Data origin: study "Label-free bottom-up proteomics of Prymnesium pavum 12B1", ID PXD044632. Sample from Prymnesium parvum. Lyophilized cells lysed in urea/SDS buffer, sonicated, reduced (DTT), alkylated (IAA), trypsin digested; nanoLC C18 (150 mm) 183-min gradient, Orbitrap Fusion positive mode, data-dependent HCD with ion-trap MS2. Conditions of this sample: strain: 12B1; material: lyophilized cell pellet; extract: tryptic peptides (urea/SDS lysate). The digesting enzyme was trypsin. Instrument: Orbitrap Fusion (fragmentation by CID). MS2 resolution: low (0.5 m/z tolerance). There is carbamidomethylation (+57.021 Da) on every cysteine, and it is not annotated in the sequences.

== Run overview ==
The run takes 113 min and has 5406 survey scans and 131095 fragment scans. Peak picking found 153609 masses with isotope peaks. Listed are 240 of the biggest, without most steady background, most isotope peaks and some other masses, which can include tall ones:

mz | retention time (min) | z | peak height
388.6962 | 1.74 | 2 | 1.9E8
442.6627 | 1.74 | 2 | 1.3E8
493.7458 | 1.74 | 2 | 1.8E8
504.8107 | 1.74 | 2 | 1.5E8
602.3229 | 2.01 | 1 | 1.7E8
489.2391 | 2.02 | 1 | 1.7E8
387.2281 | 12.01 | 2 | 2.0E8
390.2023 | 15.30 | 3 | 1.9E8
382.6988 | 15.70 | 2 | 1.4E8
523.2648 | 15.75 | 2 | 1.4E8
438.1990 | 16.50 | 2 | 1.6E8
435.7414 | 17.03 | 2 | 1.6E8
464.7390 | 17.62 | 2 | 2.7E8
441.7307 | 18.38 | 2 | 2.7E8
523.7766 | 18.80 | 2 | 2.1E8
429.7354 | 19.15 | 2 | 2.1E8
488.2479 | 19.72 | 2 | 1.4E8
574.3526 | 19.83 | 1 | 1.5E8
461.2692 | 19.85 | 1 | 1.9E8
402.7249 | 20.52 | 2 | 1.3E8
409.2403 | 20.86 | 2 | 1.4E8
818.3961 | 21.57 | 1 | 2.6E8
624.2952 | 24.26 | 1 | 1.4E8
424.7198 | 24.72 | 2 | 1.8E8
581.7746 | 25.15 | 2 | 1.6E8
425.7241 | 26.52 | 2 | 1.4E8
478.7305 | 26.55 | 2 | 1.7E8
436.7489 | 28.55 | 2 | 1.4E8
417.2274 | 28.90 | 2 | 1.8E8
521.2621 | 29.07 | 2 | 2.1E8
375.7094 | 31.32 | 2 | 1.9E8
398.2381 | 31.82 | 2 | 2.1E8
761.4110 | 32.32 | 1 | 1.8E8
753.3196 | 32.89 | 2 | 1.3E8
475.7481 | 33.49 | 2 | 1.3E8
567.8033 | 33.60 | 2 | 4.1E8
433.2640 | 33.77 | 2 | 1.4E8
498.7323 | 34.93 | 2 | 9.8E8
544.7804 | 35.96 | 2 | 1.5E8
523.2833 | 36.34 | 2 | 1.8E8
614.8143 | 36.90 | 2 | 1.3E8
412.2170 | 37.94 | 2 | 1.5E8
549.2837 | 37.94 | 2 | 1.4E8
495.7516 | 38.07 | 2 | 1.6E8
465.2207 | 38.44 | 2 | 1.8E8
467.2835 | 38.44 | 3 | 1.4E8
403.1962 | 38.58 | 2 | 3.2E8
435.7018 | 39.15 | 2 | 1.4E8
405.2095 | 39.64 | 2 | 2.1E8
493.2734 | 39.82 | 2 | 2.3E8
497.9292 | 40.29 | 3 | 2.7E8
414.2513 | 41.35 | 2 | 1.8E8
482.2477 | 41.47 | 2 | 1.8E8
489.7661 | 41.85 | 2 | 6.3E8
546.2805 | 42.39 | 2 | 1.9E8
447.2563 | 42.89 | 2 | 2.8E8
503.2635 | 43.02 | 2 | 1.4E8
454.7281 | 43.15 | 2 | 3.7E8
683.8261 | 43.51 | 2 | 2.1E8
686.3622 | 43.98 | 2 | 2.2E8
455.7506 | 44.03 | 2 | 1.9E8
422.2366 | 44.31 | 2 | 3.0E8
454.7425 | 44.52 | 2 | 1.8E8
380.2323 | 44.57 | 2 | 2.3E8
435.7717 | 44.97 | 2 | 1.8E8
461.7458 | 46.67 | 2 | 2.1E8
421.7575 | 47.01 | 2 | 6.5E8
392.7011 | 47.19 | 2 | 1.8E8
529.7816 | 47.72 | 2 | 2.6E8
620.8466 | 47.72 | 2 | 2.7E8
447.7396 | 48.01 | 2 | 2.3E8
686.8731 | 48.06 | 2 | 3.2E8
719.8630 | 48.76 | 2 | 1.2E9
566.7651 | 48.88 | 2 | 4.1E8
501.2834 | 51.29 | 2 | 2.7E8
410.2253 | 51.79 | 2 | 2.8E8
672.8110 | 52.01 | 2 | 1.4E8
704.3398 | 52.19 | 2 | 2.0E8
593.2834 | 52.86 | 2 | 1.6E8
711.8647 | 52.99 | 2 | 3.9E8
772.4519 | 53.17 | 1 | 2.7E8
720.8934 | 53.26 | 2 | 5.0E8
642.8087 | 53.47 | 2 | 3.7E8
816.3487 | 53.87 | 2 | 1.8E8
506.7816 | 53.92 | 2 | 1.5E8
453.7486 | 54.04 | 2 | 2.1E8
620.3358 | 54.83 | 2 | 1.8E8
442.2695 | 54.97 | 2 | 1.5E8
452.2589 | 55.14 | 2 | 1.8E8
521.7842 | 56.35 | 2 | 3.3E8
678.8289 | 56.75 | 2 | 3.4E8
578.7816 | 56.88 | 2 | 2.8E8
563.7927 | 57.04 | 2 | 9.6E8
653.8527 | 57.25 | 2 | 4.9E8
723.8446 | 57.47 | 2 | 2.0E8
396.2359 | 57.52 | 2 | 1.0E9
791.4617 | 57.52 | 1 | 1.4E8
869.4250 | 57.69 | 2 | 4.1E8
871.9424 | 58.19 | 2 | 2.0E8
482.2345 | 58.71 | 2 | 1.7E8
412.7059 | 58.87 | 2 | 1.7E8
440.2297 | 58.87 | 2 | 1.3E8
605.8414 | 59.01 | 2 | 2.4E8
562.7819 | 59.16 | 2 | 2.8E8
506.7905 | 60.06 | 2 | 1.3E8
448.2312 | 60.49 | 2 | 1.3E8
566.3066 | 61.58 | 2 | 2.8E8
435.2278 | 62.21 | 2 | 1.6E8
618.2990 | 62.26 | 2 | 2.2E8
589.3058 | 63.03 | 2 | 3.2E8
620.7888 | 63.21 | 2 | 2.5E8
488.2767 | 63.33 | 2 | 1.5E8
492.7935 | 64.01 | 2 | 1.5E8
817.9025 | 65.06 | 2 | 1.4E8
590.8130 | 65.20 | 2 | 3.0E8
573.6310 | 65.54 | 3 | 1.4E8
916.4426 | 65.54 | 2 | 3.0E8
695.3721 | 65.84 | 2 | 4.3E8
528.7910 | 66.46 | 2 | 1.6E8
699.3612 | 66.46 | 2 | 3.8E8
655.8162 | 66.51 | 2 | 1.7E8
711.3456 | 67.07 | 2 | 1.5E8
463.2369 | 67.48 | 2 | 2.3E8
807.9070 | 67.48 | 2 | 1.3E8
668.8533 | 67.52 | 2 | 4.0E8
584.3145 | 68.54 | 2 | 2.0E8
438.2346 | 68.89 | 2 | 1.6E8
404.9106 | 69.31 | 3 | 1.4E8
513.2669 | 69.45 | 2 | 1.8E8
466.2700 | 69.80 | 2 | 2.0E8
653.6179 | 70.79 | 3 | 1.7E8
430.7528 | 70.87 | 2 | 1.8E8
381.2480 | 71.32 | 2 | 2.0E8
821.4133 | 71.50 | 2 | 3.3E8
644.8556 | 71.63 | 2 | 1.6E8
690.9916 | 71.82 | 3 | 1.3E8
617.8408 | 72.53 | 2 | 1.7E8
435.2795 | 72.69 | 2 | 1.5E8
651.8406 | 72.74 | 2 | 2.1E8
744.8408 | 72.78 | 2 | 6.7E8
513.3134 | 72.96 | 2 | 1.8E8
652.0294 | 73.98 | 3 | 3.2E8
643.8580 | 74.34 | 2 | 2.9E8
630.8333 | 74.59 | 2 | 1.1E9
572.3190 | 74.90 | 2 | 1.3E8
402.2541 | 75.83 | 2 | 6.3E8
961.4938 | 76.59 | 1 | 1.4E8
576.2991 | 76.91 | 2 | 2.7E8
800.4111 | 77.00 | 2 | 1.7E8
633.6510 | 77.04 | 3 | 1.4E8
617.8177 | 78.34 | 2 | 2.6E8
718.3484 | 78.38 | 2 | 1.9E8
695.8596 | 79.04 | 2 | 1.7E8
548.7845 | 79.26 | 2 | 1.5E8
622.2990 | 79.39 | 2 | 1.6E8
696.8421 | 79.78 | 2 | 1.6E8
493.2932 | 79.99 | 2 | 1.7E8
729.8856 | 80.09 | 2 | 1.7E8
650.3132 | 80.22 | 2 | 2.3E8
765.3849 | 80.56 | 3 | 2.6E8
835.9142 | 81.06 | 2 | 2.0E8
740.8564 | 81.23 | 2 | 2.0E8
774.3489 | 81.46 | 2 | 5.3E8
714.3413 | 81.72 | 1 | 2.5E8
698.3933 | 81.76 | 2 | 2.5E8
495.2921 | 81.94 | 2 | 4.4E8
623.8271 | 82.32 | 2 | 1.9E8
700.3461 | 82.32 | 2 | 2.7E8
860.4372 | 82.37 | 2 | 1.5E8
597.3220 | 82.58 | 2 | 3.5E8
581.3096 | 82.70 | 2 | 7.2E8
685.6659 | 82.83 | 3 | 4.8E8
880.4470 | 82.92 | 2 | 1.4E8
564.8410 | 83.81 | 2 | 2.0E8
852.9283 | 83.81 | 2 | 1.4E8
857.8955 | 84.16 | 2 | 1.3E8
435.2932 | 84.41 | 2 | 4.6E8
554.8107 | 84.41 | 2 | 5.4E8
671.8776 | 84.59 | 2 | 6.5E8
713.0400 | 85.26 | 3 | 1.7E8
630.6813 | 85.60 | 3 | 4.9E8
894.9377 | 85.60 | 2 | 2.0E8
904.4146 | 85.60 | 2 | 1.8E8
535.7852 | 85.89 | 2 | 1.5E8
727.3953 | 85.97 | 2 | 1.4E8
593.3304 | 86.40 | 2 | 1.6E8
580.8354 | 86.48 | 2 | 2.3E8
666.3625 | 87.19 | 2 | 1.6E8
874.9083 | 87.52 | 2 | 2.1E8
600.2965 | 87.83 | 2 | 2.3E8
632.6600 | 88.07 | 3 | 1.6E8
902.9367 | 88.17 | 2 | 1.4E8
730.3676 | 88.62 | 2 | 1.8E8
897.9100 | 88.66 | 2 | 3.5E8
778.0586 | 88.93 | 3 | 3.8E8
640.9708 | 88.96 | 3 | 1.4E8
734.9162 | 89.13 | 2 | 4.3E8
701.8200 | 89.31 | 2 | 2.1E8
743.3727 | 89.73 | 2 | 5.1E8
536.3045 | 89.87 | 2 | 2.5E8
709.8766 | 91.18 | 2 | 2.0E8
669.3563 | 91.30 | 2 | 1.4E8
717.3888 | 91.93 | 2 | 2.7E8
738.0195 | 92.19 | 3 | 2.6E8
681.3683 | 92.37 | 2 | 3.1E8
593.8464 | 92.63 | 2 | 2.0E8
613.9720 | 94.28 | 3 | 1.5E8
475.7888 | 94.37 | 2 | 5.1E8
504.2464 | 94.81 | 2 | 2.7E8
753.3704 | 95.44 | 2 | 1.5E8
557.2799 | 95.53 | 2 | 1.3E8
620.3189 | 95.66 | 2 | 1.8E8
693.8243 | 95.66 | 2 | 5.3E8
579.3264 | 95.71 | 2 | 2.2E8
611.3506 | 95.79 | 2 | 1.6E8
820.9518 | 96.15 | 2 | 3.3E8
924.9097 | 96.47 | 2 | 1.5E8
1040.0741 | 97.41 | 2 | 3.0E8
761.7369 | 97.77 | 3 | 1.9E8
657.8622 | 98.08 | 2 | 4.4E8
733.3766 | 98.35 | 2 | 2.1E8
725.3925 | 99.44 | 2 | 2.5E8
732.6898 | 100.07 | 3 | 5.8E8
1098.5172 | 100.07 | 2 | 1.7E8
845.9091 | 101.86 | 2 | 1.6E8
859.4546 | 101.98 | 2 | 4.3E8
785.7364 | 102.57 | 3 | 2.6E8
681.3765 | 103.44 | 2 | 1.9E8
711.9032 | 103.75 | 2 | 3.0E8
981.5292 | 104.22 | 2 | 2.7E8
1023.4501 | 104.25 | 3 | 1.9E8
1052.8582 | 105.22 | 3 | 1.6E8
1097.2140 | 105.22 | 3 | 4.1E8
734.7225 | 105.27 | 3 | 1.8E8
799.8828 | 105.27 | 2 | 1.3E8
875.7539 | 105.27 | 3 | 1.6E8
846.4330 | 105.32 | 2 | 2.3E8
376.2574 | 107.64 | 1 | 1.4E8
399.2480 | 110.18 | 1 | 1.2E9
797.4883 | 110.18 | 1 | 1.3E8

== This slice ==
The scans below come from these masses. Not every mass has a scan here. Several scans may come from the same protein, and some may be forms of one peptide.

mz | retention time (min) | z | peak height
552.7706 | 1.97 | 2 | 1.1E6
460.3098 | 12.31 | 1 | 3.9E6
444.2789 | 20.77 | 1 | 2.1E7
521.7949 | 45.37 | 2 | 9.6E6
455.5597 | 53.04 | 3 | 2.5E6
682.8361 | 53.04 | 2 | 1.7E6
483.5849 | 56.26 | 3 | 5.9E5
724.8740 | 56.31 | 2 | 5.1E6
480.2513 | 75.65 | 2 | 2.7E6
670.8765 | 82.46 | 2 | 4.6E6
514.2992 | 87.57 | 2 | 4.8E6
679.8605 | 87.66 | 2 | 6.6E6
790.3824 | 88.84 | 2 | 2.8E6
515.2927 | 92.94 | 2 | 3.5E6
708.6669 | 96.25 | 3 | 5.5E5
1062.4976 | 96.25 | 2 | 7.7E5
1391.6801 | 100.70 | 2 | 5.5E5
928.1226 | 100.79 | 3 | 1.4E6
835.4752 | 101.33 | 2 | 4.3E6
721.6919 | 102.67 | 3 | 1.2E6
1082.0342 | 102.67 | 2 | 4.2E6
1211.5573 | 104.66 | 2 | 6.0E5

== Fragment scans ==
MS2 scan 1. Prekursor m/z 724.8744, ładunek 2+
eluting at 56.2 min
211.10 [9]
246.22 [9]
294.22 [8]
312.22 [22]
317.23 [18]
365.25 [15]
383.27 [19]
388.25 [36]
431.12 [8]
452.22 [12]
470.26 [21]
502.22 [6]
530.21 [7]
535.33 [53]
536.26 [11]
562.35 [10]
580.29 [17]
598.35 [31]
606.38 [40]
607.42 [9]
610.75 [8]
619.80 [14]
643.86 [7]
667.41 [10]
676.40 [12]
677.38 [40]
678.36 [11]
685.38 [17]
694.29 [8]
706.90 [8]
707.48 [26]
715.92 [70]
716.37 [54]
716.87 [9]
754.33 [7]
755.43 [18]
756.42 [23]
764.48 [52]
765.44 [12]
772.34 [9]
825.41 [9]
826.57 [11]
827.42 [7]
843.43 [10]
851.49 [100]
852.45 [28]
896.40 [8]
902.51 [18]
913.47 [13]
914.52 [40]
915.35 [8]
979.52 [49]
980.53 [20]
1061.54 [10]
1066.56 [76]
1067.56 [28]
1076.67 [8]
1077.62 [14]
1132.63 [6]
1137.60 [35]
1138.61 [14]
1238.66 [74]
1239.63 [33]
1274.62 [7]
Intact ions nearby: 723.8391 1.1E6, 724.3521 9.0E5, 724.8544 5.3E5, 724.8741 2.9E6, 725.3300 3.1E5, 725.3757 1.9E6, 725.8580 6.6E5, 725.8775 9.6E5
Proposed peptides:
1. PITASQSSAAFAAAR (almost certain, 99%)
From: glycine--tRNA ligase (AB1Y20_018884, A0AB34JPR1)
Annotated peaks: b2+ at 211.10 | y2+ at 246.22 | b3-H2O+ at 294.22 | b3+ at 312.22 | y3+ at 317.23 | b4-H2O+ at 365.25 | b4+ at 383.27 | y4+ at 388.25 | b5-H2O+ at 452.22 | b5+ at 470.26 | y5+ at 535.33 | y5+ 13C at 536.26 | b6-H2O+ at 580.29 | b6+ at 598.35 | y6+ at 606.38 | y6+ 13C at 607.42 | y13-H2O++ at 610.75 | y13++ at 619.80 | b7-H2O+ at 667.41 | y14++ at 676.40 | y7+ at 677.38 | y7+ 13C at 678.36 | b7+ at 685.38 | p-H2O++ at 715.92 | b8-H2O+ at 754.33 | b8-NH3+ at 755.43 | y8+ at 764.48 | y8+ 13C at 765.44 | b8+ at 772.34 | b9-H2O+ at 825.41 | b9+ at 843.43 | y9+ at 851.49 | y9+ 13C at 852.45 | b10-H2O+ at 896.40 | b10+ at 914.52 | b10+ 13C at 915.35 | y10+ at 979.52 | y10+ 13C at 980.53 | b11+ at 1061.54 | y11+ at 1066.56 | y11+ 13C at 1067.56 | b12+ at 1132.63 | y12+ at 1137.60 | y12+ 13C at 1138.61 | y13+ at 1238.66 | y13+ 13C at 1239.63 | b14+ at 1274.62

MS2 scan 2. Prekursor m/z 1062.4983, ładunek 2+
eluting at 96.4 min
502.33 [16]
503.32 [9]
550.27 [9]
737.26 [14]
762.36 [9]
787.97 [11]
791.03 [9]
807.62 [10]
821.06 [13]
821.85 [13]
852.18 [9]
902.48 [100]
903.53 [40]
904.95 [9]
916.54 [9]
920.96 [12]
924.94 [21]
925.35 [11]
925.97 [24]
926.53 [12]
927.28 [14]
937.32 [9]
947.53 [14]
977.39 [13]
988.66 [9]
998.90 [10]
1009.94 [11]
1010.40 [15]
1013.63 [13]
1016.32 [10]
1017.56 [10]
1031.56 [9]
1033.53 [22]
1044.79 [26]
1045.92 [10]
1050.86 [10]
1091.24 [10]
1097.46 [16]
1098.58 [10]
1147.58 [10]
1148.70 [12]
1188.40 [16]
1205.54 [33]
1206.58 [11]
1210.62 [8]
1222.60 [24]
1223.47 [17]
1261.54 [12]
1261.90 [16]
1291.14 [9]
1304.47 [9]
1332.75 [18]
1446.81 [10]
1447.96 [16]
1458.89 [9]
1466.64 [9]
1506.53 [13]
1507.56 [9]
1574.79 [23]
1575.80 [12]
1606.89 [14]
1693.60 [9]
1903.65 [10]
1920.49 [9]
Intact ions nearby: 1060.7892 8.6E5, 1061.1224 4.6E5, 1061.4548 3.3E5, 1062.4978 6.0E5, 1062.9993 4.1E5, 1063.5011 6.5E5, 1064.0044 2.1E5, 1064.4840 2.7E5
Proposed peptides:
1. FCLEQNANNMPFGVAQVGK (almost certain, 99%)
From: glycine--tRNA ligase (AB1Y20_018884, A0AB34JPR1)
Annotated peaks: y5+ at 502.33 | b4+ at 550.27 | y15++ at 787.97 | y9+ at 902.48 | y9+ 13C at 903.53 | b8+ at 977.39 | y10+ at 1033.53 | y11+ at 1147.58 | b10-NH3+ at 1205.54 | b10-NH3+ 13C at 1206.58 | b10+ at 1222.60 | b10+ 13C at 1223.47 | y12+ at 1261.54 | y13+ at 1332.75 | y14+ at 1446.81 | b12+ at 1466.64 | y15+ at 1574.79 | y15+ 13C at 1575.80

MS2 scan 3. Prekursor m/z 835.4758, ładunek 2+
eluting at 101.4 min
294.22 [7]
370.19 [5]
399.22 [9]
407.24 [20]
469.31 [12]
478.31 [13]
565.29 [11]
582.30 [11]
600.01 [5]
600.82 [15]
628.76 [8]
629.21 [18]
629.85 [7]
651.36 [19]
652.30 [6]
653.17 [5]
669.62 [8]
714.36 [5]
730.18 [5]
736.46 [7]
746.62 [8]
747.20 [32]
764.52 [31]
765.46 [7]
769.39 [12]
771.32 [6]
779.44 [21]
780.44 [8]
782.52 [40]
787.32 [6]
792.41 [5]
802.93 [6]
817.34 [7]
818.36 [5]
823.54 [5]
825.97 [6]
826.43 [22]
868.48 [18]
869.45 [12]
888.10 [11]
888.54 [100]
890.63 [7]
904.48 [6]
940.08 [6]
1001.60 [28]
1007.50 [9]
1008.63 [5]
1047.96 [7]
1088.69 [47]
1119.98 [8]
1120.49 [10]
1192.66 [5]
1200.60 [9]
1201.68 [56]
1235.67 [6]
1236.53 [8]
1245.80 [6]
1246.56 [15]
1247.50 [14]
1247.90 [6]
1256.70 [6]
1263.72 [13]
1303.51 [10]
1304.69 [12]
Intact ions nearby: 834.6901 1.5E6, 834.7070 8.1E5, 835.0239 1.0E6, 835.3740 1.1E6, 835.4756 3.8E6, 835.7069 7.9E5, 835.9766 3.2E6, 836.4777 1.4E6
Proposed peptides:
1. VVNGVLSLPAEIAPYK (almost certain, 99%)
From: glycine--tRNA ligase (AB1Y20_018884, A0AB34JPR1)
Annotated peaks: b4+ at 370.19 | y3+ at 407.24 | b5+ at 469.31 | y4+ at 478.31 | b6-NH3+ at 565.29 | b6+ at 582.30 | b7-H2O+ at 651.36 | y14++ at 736.46 | b8-H2O+ at 764.52 | b8+ at 782.52 | p-H2O++ at 826.43 | y8+ at 888.54 | y9+ at 1001.60 | y10+ at 1088.69 | b12+ at 1192.66 | y11+ at 1201.68 | a13+ at 1235.67 | b13-H2O+ at 1245.80 | b13+ at 1263.72

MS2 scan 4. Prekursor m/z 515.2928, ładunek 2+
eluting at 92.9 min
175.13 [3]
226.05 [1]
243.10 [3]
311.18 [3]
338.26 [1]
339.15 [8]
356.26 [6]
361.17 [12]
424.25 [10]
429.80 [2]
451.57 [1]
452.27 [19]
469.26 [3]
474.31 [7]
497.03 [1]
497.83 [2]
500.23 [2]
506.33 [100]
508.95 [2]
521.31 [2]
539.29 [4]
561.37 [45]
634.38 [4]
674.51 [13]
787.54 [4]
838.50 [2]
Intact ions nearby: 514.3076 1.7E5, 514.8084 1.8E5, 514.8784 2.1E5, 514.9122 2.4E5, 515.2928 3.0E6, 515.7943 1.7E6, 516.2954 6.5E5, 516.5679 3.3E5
Proposed peptides:
1. QNLISLWR (almost certain, 99%)
From: glycine--tRNA ligase (AB1Y20_018884, A0AB34JPR1)
Annotated peaks: y1+ at 175.13 | b2+ at 243.10 | b3-NH3+ at 339.15 | b3+ at 356.26 | y2+ at 361.17 | b4-NH3+ at 452.27 | b4+ at 469.26 | y3+ at 474.31 | p-H2O++ at 506.33 | b5-NH3+ at 539.29 | y4+ at 561.37 | y5+ at 674.51 | y6+ at 787.54 | b7-NH3+ at 838.50

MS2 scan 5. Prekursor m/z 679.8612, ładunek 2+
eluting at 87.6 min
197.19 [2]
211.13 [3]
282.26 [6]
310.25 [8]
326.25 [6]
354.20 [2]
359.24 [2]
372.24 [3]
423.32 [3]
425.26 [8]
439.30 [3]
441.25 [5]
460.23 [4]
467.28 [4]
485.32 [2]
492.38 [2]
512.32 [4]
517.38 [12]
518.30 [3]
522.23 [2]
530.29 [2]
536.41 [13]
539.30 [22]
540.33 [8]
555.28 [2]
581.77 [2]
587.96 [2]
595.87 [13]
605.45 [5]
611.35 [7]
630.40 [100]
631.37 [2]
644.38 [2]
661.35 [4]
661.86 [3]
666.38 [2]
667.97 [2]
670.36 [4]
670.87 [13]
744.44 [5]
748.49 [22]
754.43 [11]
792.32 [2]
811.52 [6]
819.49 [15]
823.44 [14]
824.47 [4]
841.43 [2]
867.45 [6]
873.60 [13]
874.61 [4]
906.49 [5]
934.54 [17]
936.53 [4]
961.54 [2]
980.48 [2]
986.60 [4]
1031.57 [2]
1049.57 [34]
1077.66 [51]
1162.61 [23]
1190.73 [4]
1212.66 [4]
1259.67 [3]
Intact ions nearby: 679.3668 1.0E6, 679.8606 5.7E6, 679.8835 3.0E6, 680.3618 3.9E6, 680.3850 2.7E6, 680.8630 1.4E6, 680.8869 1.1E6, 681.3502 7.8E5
Proposed peptides:
1. VPLDDAPDLLYK (almost certain, 99%)
From: glycine--tRNA ligase (AB1Y20_018884, A0AB34JPR1)
Annotated peaks: b2+ at 197.19 | a3+ at 282.26 | y2+ or b3+ at 310.25 | y3+ at 423.32 | b4+ at 425.26 | a5+ at 512.32 | b5-H2O+ at 522.23 | y4+ at 536.41 | b5+ at 540.33 | b6+ at 611.35 | y11++ at 630.40 | p-H2O++ at 670.87 | y6+ at 748.49 | y7+ at 819.49 | b8+ at 823.44 | b8+ 13C at 824.47 | y8+ at 934.54 | b9+ at 936.53 | y9+ at 1049.57 | y10+ at 1162.61 | b11+ at 1212.66 | y11+ at 1259.67

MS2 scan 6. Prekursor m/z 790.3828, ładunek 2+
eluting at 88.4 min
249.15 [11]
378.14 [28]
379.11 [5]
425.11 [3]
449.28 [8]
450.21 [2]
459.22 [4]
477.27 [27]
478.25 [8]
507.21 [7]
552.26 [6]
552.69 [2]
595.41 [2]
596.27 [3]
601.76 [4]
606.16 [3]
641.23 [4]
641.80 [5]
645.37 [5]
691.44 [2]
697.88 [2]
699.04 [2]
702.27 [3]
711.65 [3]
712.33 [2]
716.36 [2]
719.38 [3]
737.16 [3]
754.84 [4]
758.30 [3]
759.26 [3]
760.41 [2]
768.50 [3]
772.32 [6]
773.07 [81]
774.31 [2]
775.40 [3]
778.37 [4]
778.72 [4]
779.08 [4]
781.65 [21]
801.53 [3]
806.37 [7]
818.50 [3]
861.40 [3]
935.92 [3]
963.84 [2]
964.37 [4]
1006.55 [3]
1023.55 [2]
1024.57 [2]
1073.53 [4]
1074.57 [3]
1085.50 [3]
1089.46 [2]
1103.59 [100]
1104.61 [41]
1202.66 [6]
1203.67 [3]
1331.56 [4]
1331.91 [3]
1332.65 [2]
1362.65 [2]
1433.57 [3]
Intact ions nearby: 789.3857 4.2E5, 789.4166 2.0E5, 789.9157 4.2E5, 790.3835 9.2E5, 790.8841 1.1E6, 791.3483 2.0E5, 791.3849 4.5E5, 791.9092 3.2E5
Proposed peptides:
1. TFEVPAESLVCEAK (almost certain, 99%)
From: glycine--tRNA ligase (AB1Y20_018884, A0AB34JPR1)
Annotated peaks: b2+ at 249.15 | b3+ at 378.14 | b3+ 13C at 379.11 | a4+ at 449.28 | b4-H2O+ at 459.22 | b4+ at 477.27 | b4+ 13C at 478.25 | y4+ at 507.21 | y10++ at 552.26 | y5+ at 606.16 | b6+ at 645.37 | y6-NH3+ at 702.27 | y6+ at 719.38 | p-H2O++ at 781.65 | y7+ at 806.37 | b8+ at 861.40 | y9+ at 1006.55 | b10+ at 1073.53 | b10+ 13C at 1074.57 | y10-H2O+ at 1085.50 | y10+ at 1103.59 | y10+ 13C at 1104.61 | y11+ at 1202.66 | y11+ 13C at 1203.67 | y12+ at 1331.56 | b12+ at 1362.65 | b13+ at 1433.57

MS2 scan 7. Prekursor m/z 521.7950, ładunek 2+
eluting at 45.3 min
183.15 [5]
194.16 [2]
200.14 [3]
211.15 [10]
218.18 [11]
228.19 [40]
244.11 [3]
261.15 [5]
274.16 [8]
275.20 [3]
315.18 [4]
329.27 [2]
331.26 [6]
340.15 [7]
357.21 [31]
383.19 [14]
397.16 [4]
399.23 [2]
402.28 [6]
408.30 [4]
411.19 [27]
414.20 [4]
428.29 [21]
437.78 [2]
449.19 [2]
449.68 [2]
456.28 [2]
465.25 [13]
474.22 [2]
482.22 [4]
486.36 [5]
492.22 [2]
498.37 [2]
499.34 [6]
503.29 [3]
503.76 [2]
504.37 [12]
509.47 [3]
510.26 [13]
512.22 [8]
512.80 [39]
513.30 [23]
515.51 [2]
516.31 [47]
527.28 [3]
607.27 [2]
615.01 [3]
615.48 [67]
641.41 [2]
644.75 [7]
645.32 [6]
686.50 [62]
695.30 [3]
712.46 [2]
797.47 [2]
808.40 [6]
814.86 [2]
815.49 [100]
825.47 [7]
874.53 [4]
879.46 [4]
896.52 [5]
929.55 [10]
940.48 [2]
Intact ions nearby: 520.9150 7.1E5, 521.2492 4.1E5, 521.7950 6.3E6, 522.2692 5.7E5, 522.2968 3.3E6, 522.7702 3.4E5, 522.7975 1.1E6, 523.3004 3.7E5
Proposed peptides:
1. LNEAVNALAK (almost certain, 99%)
From: glycine--tRNA ligase (AB1Y20_018884, A0AB34JPR1)
Annotated peaks: b2-NH3+ at 211.15 | y2+ at 218.18 | b2+ at 228.19 | a3+ at 329.27 | y3+ at 331.26 | b3-NH3+ at 340.15 | b3+ at 357.21 | y4+ at 402.28 | y8++ at 408.30 | b4-NH3+ at 411.19 | b4+ at 428.29 | y9++ at 465.25 | b5-NH3+ at 510.26 | p-H2O++ at 512.80 | y5+ at 516.31 | b5+ at 527.28 | y6+ at 615.48 | b6+ at 641.41 | y7+ at 686.50 | b7-NH3+ at 695.30 | b7+ at 712.46 | b8-NH3+ at 808.40 | y8+ at 815.49 | b8+ at 825.47 | b9-NH3+ at 879.46 | b9+ at 896.52 | y9+ at 929.55

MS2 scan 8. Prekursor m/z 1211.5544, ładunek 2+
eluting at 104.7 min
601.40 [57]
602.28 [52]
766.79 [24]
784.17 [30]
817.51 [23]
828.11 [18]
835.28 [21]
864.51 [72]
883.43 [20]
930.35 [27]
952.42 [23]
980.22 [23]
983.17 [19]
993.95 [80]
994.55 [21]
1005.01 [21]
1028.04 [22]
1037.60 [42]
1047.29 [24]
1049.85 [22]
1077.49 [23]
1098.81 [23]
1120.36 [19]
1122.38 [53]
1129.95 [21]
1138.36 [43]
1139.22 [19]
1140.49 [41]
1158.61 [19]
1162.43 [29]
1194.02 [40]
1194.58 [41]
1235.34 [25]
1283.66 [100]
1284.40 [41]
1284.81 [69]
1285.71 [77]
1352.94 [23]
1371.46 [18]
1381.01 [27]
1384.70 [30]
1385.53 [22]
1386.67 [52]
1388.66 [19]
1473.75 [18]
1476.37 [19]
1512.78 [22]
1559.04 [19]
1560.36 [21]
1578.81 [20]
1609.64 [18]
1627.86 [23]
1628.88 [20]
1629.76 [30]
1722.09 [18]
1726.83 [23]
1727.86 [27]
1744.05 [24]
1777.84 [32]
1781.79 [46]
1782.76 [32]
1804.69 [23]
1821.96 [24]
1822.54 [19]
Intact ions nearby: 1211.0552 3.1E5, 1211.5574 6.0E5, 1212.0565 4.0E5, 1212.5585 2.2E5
Proposed peptides: no reliable match

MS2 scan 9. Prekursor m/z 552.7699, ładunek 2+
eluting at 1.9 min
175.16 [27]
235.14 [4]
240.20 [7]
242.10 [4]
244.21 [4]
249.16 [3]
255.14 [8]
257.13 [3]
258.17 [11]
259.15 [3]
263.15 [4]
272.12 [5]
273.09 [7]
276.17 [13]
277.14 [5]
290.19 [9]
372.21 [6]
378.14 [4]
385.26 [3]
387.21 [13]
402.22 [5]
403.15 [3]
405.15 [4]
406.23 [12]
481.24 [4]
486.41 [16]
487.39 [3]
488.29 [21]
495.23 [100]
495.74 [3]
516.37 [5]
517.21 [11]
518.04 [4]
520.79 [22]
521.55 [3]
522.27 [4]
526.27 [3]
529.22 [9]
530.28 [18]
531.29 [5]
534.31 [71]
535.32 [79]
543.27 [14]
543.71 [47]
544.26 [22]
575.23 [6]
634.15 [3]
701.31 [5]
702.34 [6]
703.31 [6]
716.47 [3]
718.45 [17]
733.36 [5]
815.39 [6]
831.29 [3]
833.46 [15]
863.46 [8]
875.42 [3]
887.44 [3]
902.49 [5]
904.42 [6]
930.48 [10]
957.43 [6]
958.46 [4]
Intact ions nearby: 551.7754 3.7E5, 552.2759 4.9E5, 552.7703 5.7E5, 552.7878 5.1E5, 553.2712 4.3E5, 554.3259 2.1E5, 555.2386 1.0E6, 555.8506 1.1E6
Proposed peptides:
1. DRDSTQQVR (almost certain, 99%)
From: glycine--tRNA ligase (AB1Y20_018884, A0AB34JPR1)
Annotated peaks: y1+ at 175.16 | a2+ at 244.21 | b2-NH3+ at 255.14 | b2+ at 272.12 | y3-NH3+ at 385.26 | b3+ at 387.21 | y3+ at 402.22 | y8-H2O++ at 486.41 | y8++ at 495.23 | y4+ at 530.28 | y4+ 13C at 531.29 | p-H2O++ at 543.71 | b5+ at 575.23 | y6-NH3+ at 701.31 | b6+ at 703.31 | y6+ at 718.45 | y7-H2O+ at 815.39 | y7+ at 833.46 | a8+ at 902.49 | b8+ at 930.48

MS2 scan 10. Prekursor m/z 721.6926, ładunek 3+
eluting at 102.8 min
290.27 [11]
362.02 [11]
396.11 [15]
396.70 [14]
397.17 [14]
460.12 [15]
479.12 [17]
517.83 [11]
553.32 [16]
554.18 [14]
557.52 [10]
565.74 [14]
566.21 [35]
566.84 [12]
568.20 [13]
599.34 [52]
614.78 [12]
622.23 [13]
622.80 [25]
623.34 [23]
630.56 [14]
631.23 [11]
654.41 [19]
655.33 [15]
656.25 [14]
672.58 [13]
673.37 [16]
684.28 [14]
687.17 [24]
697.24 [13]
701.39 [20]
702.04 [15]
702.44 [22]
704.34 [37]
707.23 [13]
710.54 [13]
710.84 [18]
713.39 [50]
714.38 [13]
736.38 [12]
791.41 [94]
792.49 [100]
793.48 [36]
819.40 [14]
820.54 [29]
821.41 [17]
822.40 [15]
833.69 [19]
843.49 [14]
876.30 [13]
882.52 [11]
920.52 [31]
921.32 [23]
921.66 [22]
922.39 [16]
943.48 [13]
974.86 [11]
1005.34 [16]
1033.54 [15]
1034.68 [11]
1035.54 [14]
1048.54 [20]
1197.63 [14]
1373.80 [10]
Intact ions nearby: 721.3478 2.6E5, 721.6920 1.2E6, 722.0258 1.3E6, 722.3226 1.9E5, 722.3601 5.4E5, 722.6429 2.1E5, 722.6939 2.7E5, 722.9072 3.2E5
Proposed peptides:
1. QNVETFTPNVIEPSFGIDR (highly likely, 90%)
From: glycine--tRNA ligase (AB1Y20_018884, A0AB34JPR1)
Annotated peaks: y2+ at 290.27 | y4+ at 460.12 | b10++ at 566.21 | b11++ at 622.23 | y12++ at 672.58 | b12++ at 687.17 | b6-H2O+ at 701.39 | b6-NH3+ at 702.44 | y7+ at 791.41 | a7+ at 792.49 | b7+ at 820.54 | b7+ 13C at 821.41 | b15-H2O++ at 843.49 | y8+ at 920.52 | y9+ at 1033.54 | y9+ 13C at 1034.68

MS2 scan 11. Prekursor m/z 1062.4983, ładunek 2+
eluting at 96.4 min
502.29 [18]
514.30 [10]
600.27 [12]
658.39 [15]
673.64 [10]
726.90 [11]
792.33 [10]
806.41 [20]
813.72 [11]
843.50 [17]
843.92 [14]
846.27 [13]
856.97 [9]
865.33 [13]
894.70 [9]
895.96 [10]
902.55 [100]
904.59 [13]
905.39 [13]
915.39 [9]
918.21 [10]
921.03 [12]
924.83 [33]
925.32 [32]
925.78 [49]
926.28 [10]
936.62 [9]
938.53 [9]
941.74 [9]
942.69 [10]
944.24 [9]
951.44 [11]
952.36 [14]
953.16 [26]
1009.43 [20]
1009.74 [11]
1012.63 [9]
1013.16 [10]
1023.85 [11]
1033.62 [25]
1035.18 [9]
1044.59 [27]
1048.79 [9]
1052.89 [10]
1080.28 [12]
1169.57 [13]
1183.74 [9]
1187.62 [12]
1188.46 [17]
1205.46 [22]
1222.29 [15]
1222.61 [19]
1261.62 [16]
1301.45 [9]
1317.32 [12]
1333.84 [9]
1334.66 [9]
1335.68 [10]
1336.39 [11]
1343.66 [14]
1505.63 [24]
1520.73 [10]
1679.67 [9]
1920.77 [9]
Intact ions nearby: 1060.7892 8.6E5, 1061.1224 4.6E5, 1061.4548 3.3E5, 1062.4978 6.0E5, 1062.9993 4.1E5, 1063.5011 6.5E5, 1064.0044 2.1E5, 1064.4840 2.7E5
Same precursor as scan 2 and at about the same time. The peaks in common include that scan's b10+, y5+, y9+, y10+ and y12+.
Proposed peptides:
1. FCLEQNANNMPFGVAQVGK (highly likely, 90%)
From: glycine--tRNA ligase (AB1Y20_018884, A0AB34JPR1)
Annotated peaks: y5+ at 502.29 | y7+ at 658.39 | b6+ at 792.33 | b7-NH3+ at 846.27 | y9+ at 902.55 | y10+ at 1033.62 | b10-NH3+ at 1205.46 | b10+ at 1222.61 | y12+ at 1261.62 | b11-H2O+ at 1301.45 | b13-H2O+ at 1505.63 | b17+ at 1920.77

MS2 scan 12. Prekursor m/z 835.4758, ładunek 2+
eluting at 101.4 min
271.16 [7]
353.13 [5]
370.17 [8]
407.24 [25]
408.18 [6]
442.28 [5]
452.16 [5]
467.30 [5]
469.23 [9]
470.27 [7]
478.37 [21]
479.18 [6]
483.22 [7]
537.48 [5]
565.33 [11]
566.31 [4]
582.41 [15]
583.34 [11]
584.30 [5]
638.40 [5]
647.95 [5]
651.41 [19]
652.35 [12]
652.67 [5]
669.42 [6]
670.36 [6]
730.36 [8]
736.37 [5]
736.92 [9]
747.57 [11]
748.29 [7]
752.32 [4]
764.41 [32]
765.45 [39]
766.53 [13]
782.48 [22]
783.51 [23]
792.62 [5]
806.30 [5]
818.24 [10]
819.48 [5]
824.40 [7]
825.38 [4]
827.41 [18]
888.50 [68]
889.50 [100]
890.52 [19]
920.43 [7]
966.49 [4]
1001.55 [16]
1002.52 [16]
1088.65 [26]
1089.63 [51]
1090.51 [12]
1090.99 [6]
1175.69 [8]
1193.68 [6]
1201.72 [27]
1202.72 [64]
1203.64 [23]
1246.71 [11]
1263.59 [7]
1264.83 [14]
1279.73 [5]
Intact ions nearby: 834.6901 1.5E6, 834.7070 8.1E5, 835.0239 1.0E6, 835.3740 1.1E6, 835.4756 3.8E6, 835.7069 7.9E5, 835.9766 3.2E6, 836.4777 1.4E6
Same precursor as scan 3 and at about the same time. Shared peaks include scan 3's b8+, y3+, y4+, y8+, y9+, y10+, y11+ and y14++.
Proposed peptides:
1. VVNGVLSLPAEIAPYK (almost certain, 99%)
From: glycine--tRNA ligase (AB1Y20_018884, A0AB34JPR1)
Annotated peaks: b4-NH3+ at 353.13 | b4+ at 370.17 | y3+ at 407.24 | y3+ 13C at 408.18 | b5-NH3+ at 452.16 | b5+ at 469.23 | y4+ at 478.37 | y4+ 13C at 479.18 | b6-NH3+ at 565.33 | b6-NH3+ 13C at 566.31 | b6+ at 582.41 | b7-H2O+ at 651.41 | b7+ at 669.42 | y14++ at 736.37 | b8-H2O+ at 764.41 | b8-NH3+ at 765.45 | b8-NH3+ 13C at 766.53 | b8+ at 782.48 | y8+ at 888.50 | y9+ at 1001.55 | y10+ at 1088.65 | b12-NH3+ at 1175.69 | y11+ at 1201.72 | b13-NH3+ at 1246.71

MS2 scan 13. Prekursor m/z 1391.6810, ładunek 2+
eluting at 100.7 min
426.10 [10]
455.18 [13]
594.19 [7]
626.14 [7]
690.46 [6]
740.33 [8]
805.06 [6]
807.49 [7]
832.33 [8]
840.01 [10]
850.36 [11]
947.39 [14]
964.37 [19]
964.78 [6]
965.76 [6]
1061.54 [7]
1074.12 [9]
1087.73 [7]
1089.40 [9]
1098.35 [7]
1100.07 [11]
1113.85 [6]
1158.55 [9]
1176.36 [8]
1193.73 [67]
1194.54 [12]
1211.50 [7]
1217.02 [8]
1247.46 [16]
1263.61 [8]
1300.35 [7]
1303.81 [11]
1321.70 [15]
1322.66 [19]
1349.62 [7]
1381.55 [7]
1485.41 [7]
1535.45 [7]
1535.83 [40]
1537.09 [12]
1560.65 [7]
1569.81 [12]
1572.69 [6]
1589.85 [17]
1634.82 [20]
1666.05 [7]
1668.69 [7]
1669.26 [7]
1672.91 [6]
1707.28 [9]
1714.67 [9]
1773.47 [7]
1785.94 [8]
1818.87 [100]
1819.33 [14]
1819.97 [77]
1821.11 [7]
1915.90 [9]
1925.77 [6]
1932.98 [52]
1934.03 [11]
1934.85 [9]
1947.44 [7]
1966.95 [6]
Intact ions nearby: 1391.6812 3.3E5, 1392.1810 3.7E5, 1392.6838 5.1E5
Proposed peptides:
1. WYSEAAAANPSVDVQPVSAVLGDNPPK (highly likely, 90%)
From: Arf-GAP domain-containing protein (AB1Y20_007531, A0AB34IXX8)
Annotated peaks: y4+ at 455.18 | b6-H2O+ at 690.46 | y7+ at 740.33 | b8-H2O+ at 832.33 | b8+ at 850.36 | b9-NH3+ at 947.39 | b9+ at 964.37 | b10+ at 1061.54 | y23-H2O++ at 1100.07 | y12+ at 1193.73 | y12+ 13C at 1194.54 | y25++ at 1217.02 | b12+ at 1247.46 | y13-H2O+ at 1303.81 | y13+ at 1321.70 | y15+ at 1535.83 | b15-NH3+ at 1572.69 | b15+ at 1589.85 | y16+ at 1634.82 | b16-H2O+ at 1668.69 | b17+ at 1785.94 | y18+ at 1818.87 | y19-NH3+ or a19+ at 1915.90 | b19-H2O+ at 1925.77 | y19+ at 1932.98 | y19+ 13C at 1934.03

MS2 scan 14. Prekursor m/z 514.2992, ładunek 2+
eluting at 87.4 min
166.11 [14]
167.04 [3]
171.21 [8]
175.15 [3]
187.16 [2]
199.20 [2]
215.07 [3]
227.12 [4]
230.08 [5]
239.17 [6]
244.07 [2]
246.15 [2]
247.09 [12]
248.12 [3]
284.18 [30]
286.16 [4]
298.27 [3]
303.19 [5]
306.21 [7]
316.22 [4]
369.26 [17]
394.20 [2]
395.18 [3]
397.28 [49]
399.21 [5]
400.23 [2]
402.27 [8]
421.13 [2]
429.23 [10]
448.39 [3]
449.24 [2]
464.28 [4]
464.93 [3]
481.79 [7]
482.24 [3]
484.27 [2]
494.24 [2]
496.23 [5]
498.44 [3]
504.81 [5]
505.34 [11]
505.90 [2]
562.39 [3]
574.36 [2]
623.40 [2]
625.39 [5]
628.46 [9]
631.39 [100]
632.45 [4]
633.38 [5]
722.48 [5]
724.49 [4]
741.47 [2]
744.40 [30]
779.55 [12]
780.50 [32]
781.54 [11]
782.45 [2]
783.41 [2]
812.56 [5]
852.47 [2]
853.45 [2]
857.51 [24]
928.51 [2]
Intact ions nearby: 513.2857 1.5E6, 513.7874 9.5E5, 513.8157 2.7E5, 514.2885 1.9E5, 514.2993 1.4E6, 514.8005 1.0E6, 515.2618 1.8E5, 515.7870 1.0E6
Proposed peptides:
1. VAILPLDMR (almost certain, 99%)
From: glycine--tRNA ligase (AB1Y20_018884, A0AB34JPR1)
Annotated peaks: b2+ at 171.21 | y1+ at 175.15 | b3+ at 284.18 | y2+ at 306.21 | y5++ at 316.22 | a4+ at 369.26 | b4+ at 397.28 | y3+ at 421.13 | y7++ at 429.23 | y8++ at 464.93 | p-H2O++ at 505.34 | y5+ at 631.39 | y5+ 13C at 632.45 | b7+ at 722.48 | y6+ at 744.40 | y7+ at 857.51 | y8+ at 928.51

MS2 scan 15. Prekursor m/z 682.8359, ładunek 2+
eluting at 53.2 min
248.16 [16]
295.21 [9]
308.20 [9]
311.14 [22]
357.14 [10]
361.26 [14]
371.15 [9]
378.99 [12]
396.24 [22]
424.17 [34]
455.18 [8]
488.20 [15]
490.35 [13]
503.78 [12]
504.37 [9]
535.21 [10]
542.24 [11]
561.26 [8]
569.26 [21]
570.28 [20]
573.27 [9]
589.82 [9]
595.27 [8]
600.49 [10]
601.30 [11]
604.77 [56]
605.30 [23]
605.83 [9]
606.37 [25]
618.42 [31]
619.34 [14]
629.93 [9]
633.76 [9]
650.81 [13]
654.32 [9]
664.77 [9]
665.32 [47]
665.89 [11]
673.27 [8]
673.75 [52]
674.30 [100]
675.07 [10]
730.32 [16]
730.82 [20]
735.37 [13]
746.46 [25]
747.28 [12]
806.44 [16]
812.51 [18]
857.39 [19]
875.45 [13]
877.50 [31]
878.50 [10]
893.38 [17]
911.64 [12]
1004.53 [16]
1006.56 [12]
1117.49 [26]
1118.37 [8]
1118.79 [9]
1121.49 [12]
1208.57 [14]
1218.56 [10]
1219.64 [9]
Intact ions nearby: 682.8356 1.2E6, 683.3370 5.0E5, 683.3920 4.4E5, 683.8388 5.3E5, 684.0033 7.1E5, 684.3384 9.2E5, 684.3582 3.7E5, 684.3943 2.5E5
Proposed peptides:
1. GVSDEMKQELTK (almost certain, 99%)
From: glycine--tRNA ligase (AB1Y20_018884, A0AB34JPR1)
Annotated peaks: y2+ at 248.16 | y3+ at 361.26 | b5+ at 488.20 | y4+ at 490.35 | y8++ at 503.78 | y9++ at 561.26 | y5-NH3+ or b6-H2O+ at 601.30 | y10++ at 604.77 | y5+ at 618.42 | y11++ at 654.32 | p-H2O++ at 674.30 | b7-NH3+ at 730.32 | y6+ at 746.46 | b8-H2O+ at 857.39 | b8+ at 875.45 | y7+ at 877.50 | y7+ 13C at 878.50 | b9+ at 1004.53 | y8+ at 1006.56 | b10+ at 1117.49 | b10+ 13C at 1118.37 | y9+ at 1121.49 | y10+ at 1208.57 | b11+ at 1218.56 | b11+ 13C at 1219.64

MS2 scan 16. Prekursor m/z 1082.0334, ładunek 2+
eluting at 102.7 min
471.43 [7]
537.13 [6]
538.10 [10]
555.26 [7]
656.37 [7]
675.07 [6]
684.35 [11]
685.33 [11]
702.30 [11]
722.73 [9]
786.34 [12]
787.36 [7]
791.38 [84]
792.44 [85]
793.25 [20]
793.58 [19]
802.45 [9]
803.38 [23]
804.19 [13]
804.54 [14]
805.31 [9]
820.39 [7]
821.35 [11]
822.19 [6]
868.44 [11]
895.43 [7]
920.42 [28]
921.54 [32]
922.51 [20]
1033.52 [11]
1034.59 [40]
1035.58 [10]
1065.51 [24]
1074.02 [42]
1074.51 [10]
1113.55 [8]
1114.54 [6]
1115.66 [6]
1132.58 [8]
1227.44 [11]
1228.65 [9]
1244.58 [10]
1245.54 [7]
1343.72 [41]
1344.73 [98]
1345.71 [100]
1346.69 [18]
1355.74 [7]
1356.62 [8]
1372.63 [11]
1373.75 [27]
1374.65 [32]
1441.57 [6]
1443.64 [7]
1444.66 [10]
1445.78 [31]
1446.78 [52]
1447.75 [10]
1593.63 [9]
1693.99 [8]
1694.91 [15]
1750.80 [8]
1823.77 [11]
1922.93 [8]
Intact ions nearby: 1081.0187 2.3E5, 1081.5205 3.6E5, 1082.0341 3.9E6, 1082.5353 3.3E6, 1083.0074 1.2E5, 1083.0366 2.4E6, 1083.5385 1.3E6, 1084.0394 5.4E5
Same neutral mass as scan 10, in a different charge state and at about the same time. Recurring here: scan 10's b7+, y7+, y8+ and y9+.
Proposed peptides:
1. QNVETFTPNVIEPSFGIDR (highly likely, 90%)
From: glycine--tRNA ligase (AB1Y20_018884, A0AB34JPR1)
Annotated peaks: b4+ at 471.43 | b5-NH3+ at 555.26 | b6-NH3+ at 702.30 | y13++ at 722.73 | y7+ at 791.38 | a7+ at 792.44 | b7-H2O+ at 802.45 | b7-NH3+ at 803.38 | b7-NH3+ 13C at 804.19 | b7+ at 820.39 | y8+ at 920.42 | y9+ at 1033.52 | p-NH3++ at 1074.02 | b10-NH3+ at 1113.55 | y10-NH3+ at 1115.66 | y10+ at 1132.58 | y12+ at 1343.72 | b12-NH3+ at 1355.74 | b12+ at 1372.63 | a13+ at 1441.57 | y13+ at 1444.66

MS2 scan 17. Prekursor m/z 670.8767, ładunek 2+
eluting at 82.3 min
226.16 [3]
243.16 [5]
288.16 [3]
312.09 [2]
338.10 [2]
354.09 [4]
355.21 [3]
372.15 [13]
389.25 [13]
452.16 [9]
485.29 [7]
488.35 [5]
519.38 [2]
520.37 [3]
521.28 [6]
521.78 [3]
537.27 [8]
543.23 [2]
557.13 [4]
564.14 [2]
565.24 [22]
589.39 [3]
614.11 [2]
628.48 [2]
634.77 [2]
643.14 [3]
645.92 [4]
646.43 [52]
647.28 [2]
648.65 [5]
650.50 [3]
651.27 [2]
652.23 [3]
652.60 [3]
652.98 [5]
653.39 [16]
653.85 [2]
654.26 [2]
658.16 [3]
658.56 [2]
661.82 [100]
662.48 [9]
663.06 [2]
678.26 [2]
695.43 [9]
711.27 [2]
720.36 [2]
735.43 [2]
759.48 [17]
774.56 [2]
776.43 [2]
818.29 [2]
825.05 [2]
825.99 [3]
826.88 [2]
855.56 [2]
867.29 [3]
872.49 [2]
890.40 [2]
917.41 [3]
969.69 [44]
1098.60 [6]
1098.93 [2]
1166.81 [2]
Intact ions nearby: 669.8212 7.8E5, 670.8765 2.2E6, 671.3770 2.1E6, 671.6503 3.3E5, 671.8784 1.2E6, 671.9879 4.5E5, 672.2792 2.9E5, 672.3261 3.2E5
Proposed peptides:
1. QNEPLLGTVTLR (almost certain, 99%)
From: glycine--tRNA ligase (AB1Y20_018884, A0AB34JPR1)
Annotated peaks: b2-NH3+ at 226.16 | b2+ at 243.16 | y2+ at 288.16 | b3-H2O+ at 354.09 | b3+ at 372.15 | y3+ at 389.25 | b4-NH3+ at 452.16 | y9++ at 485.29 | y4+ at 488.35 | b5-NH3+ at 565.24 | y5+ at 589.39 | y6+ at 646.43 | y6+ 13C at 647.28 | p-H2O++ at 661.82 | b6-NH3+ at 678.26 | b6+ at 695.43 | b7-NH3+ at 735.43 | y7+ at 759.48 | y8-NH3+ at 855.56 | y8+ at 872.49 | y9+ at 969.69 | y10+ at 1098.60

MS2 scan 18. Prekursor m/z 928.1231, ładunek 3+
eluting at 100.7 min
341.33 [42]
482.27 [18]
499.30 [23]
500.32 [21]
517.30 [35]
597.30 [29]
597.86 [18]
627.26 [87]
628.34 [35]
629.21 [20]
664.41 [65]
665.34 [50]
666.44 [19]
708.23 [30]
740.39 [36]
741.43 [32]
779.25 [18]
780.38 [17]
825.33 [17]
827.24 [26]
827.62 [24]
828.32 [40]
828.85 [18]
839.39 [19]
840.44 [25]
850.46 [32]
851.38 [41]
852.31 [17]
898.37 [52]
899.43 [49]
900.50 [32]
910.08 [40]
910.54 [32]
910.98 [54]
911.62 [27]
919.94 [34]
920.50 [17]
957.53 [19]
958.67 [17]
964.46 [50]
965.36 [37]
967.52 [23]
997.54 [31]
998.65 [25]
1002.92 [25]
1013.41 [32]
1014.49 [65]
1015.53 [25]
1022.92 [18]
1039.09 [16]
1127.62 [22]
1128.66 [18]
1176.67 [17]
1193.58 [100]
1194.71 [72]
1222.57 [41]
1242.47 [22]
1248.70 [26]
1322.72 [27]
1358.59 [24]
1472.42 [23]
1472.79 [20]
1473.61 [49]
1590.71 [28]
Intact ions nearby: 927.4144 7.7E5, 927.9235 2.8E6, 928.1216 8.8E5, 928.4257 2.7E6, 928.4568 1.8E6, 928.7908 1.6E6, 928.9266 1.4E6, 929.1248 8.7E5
The same neutral mass as scan 13, in a different charge state and at about the same time. The peaks in common include that scan's b8+, b9+, y7+ and y12+.
Proposed peptides:
1. WYSEAAAANPSVDVQPVSAVLGDNPPK (highly likely, 90%)
From: Arf-GAP domain-containing protein (AB1Y20_007531, A0AB34IXX8)
Annotated peaks: y3+ at 341.33 | y10++ at 499.30 | y12++ at 597.30 | y6+ at 627.26 | y6+ 13C at 628.34 | b6+ at 708.23 | y7+ at 740.39 | b7+ at 779.25 | y8+ at 839.39 | b8+ at 850.46 | y18++ at 910.08 | y9+ at 910.54 | b9+ at 964.46 | b9+ 13C at 965.36 | y10+ at 997.54 | y10+ 13C at 998.65 | y20++ at 1002.92 | y12-NH3+ at 1176.67 | y12+ at 1193.58 | y12+ 13C at 1194.71

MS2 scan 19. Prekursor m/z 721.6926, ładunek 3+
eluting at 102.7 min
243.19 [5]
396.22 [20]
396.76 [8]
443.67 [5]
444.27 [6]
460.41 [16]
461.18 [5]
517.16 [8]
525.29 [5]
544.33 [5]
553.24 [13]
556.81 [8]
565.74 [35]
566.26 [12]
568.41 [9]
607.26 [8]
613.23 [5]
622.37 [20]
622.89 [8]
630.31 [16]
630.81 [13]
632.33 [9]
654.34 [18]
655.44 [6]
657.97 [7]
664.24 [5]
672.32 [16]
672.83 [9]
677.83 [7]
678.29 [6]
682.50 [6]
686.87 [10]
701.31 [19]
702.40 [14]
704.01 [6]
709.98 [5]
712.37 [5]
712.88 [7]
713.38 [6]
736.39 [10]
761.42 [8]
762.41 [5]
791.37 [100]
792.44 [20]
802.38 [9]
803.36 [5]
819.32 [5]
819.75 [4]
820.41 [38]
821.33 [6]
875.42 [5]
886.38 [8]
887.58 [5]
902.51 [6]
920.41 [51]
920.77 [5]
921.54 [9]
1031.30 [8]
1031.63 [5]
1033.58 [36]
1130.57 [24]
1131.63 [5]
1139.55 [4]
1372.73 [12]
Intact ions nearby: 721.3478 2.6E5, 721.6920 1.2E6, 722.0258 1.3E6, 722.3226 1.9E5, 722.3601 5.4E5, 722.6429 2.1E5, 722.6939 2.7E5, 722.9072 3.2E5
The same precursor as scan 10 and at about the same time. Recurring here: scan 10's b10++, b11++, b12++, y4+, y7+, y8+, y9+ and y12++.
Proposed peptides:
1. QNVETFTPNVIEPSFGIDR (highly likely, 90%)
From: glycine--tRNA ligase (AB1Y20_018884, A0AB34JPR1)
Annotated peaks: b2+ at 243.19 | y7++ at 396.22 | y4+ at 460.41 | a5+ at 544.33 | b10-H2O++ at 556.81 | b10++ at 565.74 | y5+ at 607.26 | b11++ at 622.37 | y12++ at 672.32 | b12-H2O++ at 677.83 | b12++ at 686.87 | b6-H2O+ at 701.31 | y7+ at 791.37 | b7-H2O+ at 802.38 | b7+ at 820.41 | b7+ 13C at 821.33 | y8+ at 920.41 | b9+ at 1031.63 | y9+ at 1033.58 | b10+ at 1130.57 | b10+ 13C at 1131.63 | b12+ at 1372.73

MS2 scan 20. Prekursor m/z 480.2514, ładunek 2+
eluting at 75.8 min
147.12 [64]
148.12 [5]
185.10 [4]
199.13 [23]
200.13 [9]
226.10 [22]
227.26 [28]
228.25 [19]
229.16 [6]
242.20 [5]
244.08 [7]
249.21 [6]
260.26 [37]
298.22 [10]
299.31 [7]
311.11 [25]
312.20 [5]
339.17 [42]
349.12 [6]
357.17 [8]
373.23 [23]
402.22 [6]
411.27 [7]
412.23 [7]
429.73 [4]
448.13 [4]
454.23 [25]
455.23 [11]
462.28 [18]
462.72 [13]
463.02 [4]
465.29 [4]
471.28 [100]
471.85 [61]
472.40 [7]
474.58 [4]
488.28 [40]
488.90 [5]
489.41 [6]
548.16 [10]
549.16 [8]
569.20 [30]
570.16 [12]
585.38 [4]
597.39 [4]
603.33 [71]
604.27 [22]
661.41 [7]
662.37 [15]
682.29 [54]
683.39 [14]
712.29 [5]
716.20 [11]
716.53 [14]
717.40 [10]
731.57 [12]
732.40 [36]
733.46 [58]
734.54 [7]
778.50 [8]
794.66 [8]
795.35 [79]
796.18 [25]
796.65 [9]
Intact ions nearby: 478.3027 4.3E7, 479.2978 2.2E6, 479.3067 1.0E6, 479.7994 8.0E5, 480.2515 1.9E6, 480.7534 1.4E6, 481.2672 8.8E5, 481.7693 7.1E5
Proposed peptides:
1. ENLDDLIK (highly likely, 95%)
From: glycine--tRNA ligase (AB1Y20_018884, A0AB34JPR1)
Annotated peaks: y1+ at 147.12 | b2-H2O+ at 226.10 | b2-NH3+ at 227.26 | y2-H2O+ at 242.20 | b2+ at 244.08 | y2+ at 260.26 | b3-H2O+ at 339.17 | b3+ at 357.17 | y3+ at 373.23 | b4-H2O+ at 454.23 | p-H2O++ at 471.28 | y4+ at 488.28 | b5-H2O+ at 569.20 | y5-H2O+ at 585.38 | y5+ at 603.33 | y5+ 13C at 604.27 | b6-H2O+ at 682.29 | b6-H2O+ 13C at 683.39 | y6+ at 716.53 | b7-H2O+ at 795.35 | b7-H2O+ 13C at 796.18

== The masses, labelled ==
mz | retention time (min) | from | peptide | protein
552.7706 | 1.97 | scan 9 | DRDSTQQVR | glycine--tRNA ligase (A0AB34JPR1)
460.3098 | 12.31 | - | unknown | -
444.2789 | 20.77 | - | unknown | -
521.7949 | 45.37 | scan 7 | LNEAVNALAK | glycine--tRNA ligase (A0AB34JPR1)
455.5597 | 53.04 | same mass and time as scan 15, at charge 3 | GVSDEMKQELTK | glycine--tRNA ligase (A0AB34JPR1)
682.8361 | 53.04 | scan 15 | GVSDEMKQELTK | glycine--tRNA ligase (A0AB34JPR1)
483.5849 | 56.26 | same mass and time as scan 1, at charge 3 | PITASQSSAAFAAAR | glycine--tRNA ligase (A0AB34JPR1)
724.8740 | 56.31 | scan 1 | PITASQSSAAFAAAR | glycine--tRNA ligase (A0AB34JPR1)
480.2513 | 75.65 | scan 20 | ENLDDLIK | glycine--tRNA ligase (A0AB34JPR1)
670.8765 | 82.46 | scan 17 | QNEPLLGTVTLR | glycine--tRNA ligase (A0AB34JPR1)
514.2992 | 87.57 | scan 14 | VAILPLDMR | glycine--tRNA ligase (A0AB34JPR1)
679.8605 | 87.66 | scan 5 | VPLDDAPDLLYK | glycine--tRNA ligase (A0AB34JPR1)
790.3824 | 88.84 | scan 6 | TFEVPAESLVCEAK | glycine--tRNA ligase (A0AB34JPR1)
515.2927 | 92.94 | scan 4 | QNLISLWR | glycine--tRNA ligase (A0AB34JPR1)
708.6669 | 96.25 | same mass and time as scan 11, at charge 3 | FCLEQNANNMPFGVAQVGK | glycine--tRNA ligase (A0AB34JPR1)
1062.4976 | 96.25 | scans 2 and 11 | FCLEQNANNMPFGVAQVGK | glycine--tRNA ligase (A0AB34JPR1)
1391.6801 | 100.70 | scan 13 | WYSEAAAANPSVDVQPVSAVLGDNPPK | Arf-GAP domain-containing protein (A0AB34IXX8)
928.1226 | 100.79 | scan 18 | WYSEAAAANPSVDVQPVSAVLGDNPPK | Arf-GAP domain-containing protein (A0AB34IXX8)
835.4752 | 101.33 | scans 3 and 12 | VVNGVLSLPAEIAPYK | glycine--tRNA ligase (A0AB34JPR1)
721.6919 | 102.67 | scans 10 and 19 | QNVETFTPNVIEPSFGIDR | glycine--tRNA ligase (A0AB34JPR1)
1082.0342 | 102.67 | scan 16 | QNVETFTPNVIEPSFGIDR | glycine--tRNA ligase (A0AB34JPR1)
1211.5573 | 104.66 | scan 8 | unknown | -

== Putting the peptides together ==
- Scans 1, 2, 3, 4, 5, 6, 7, 9, 10, 11, 12, 14, 15, 16, 17, 19 and 20: 13 peptides of glycine--tRNA ligase (AB1Y20_018884, A0AB34JPR1). These scans cover residues 2-24, 54-61, 126-137, 206-224, 445-458, 462-480, 517-541, 601-633 and 679-688 of its 704 residues.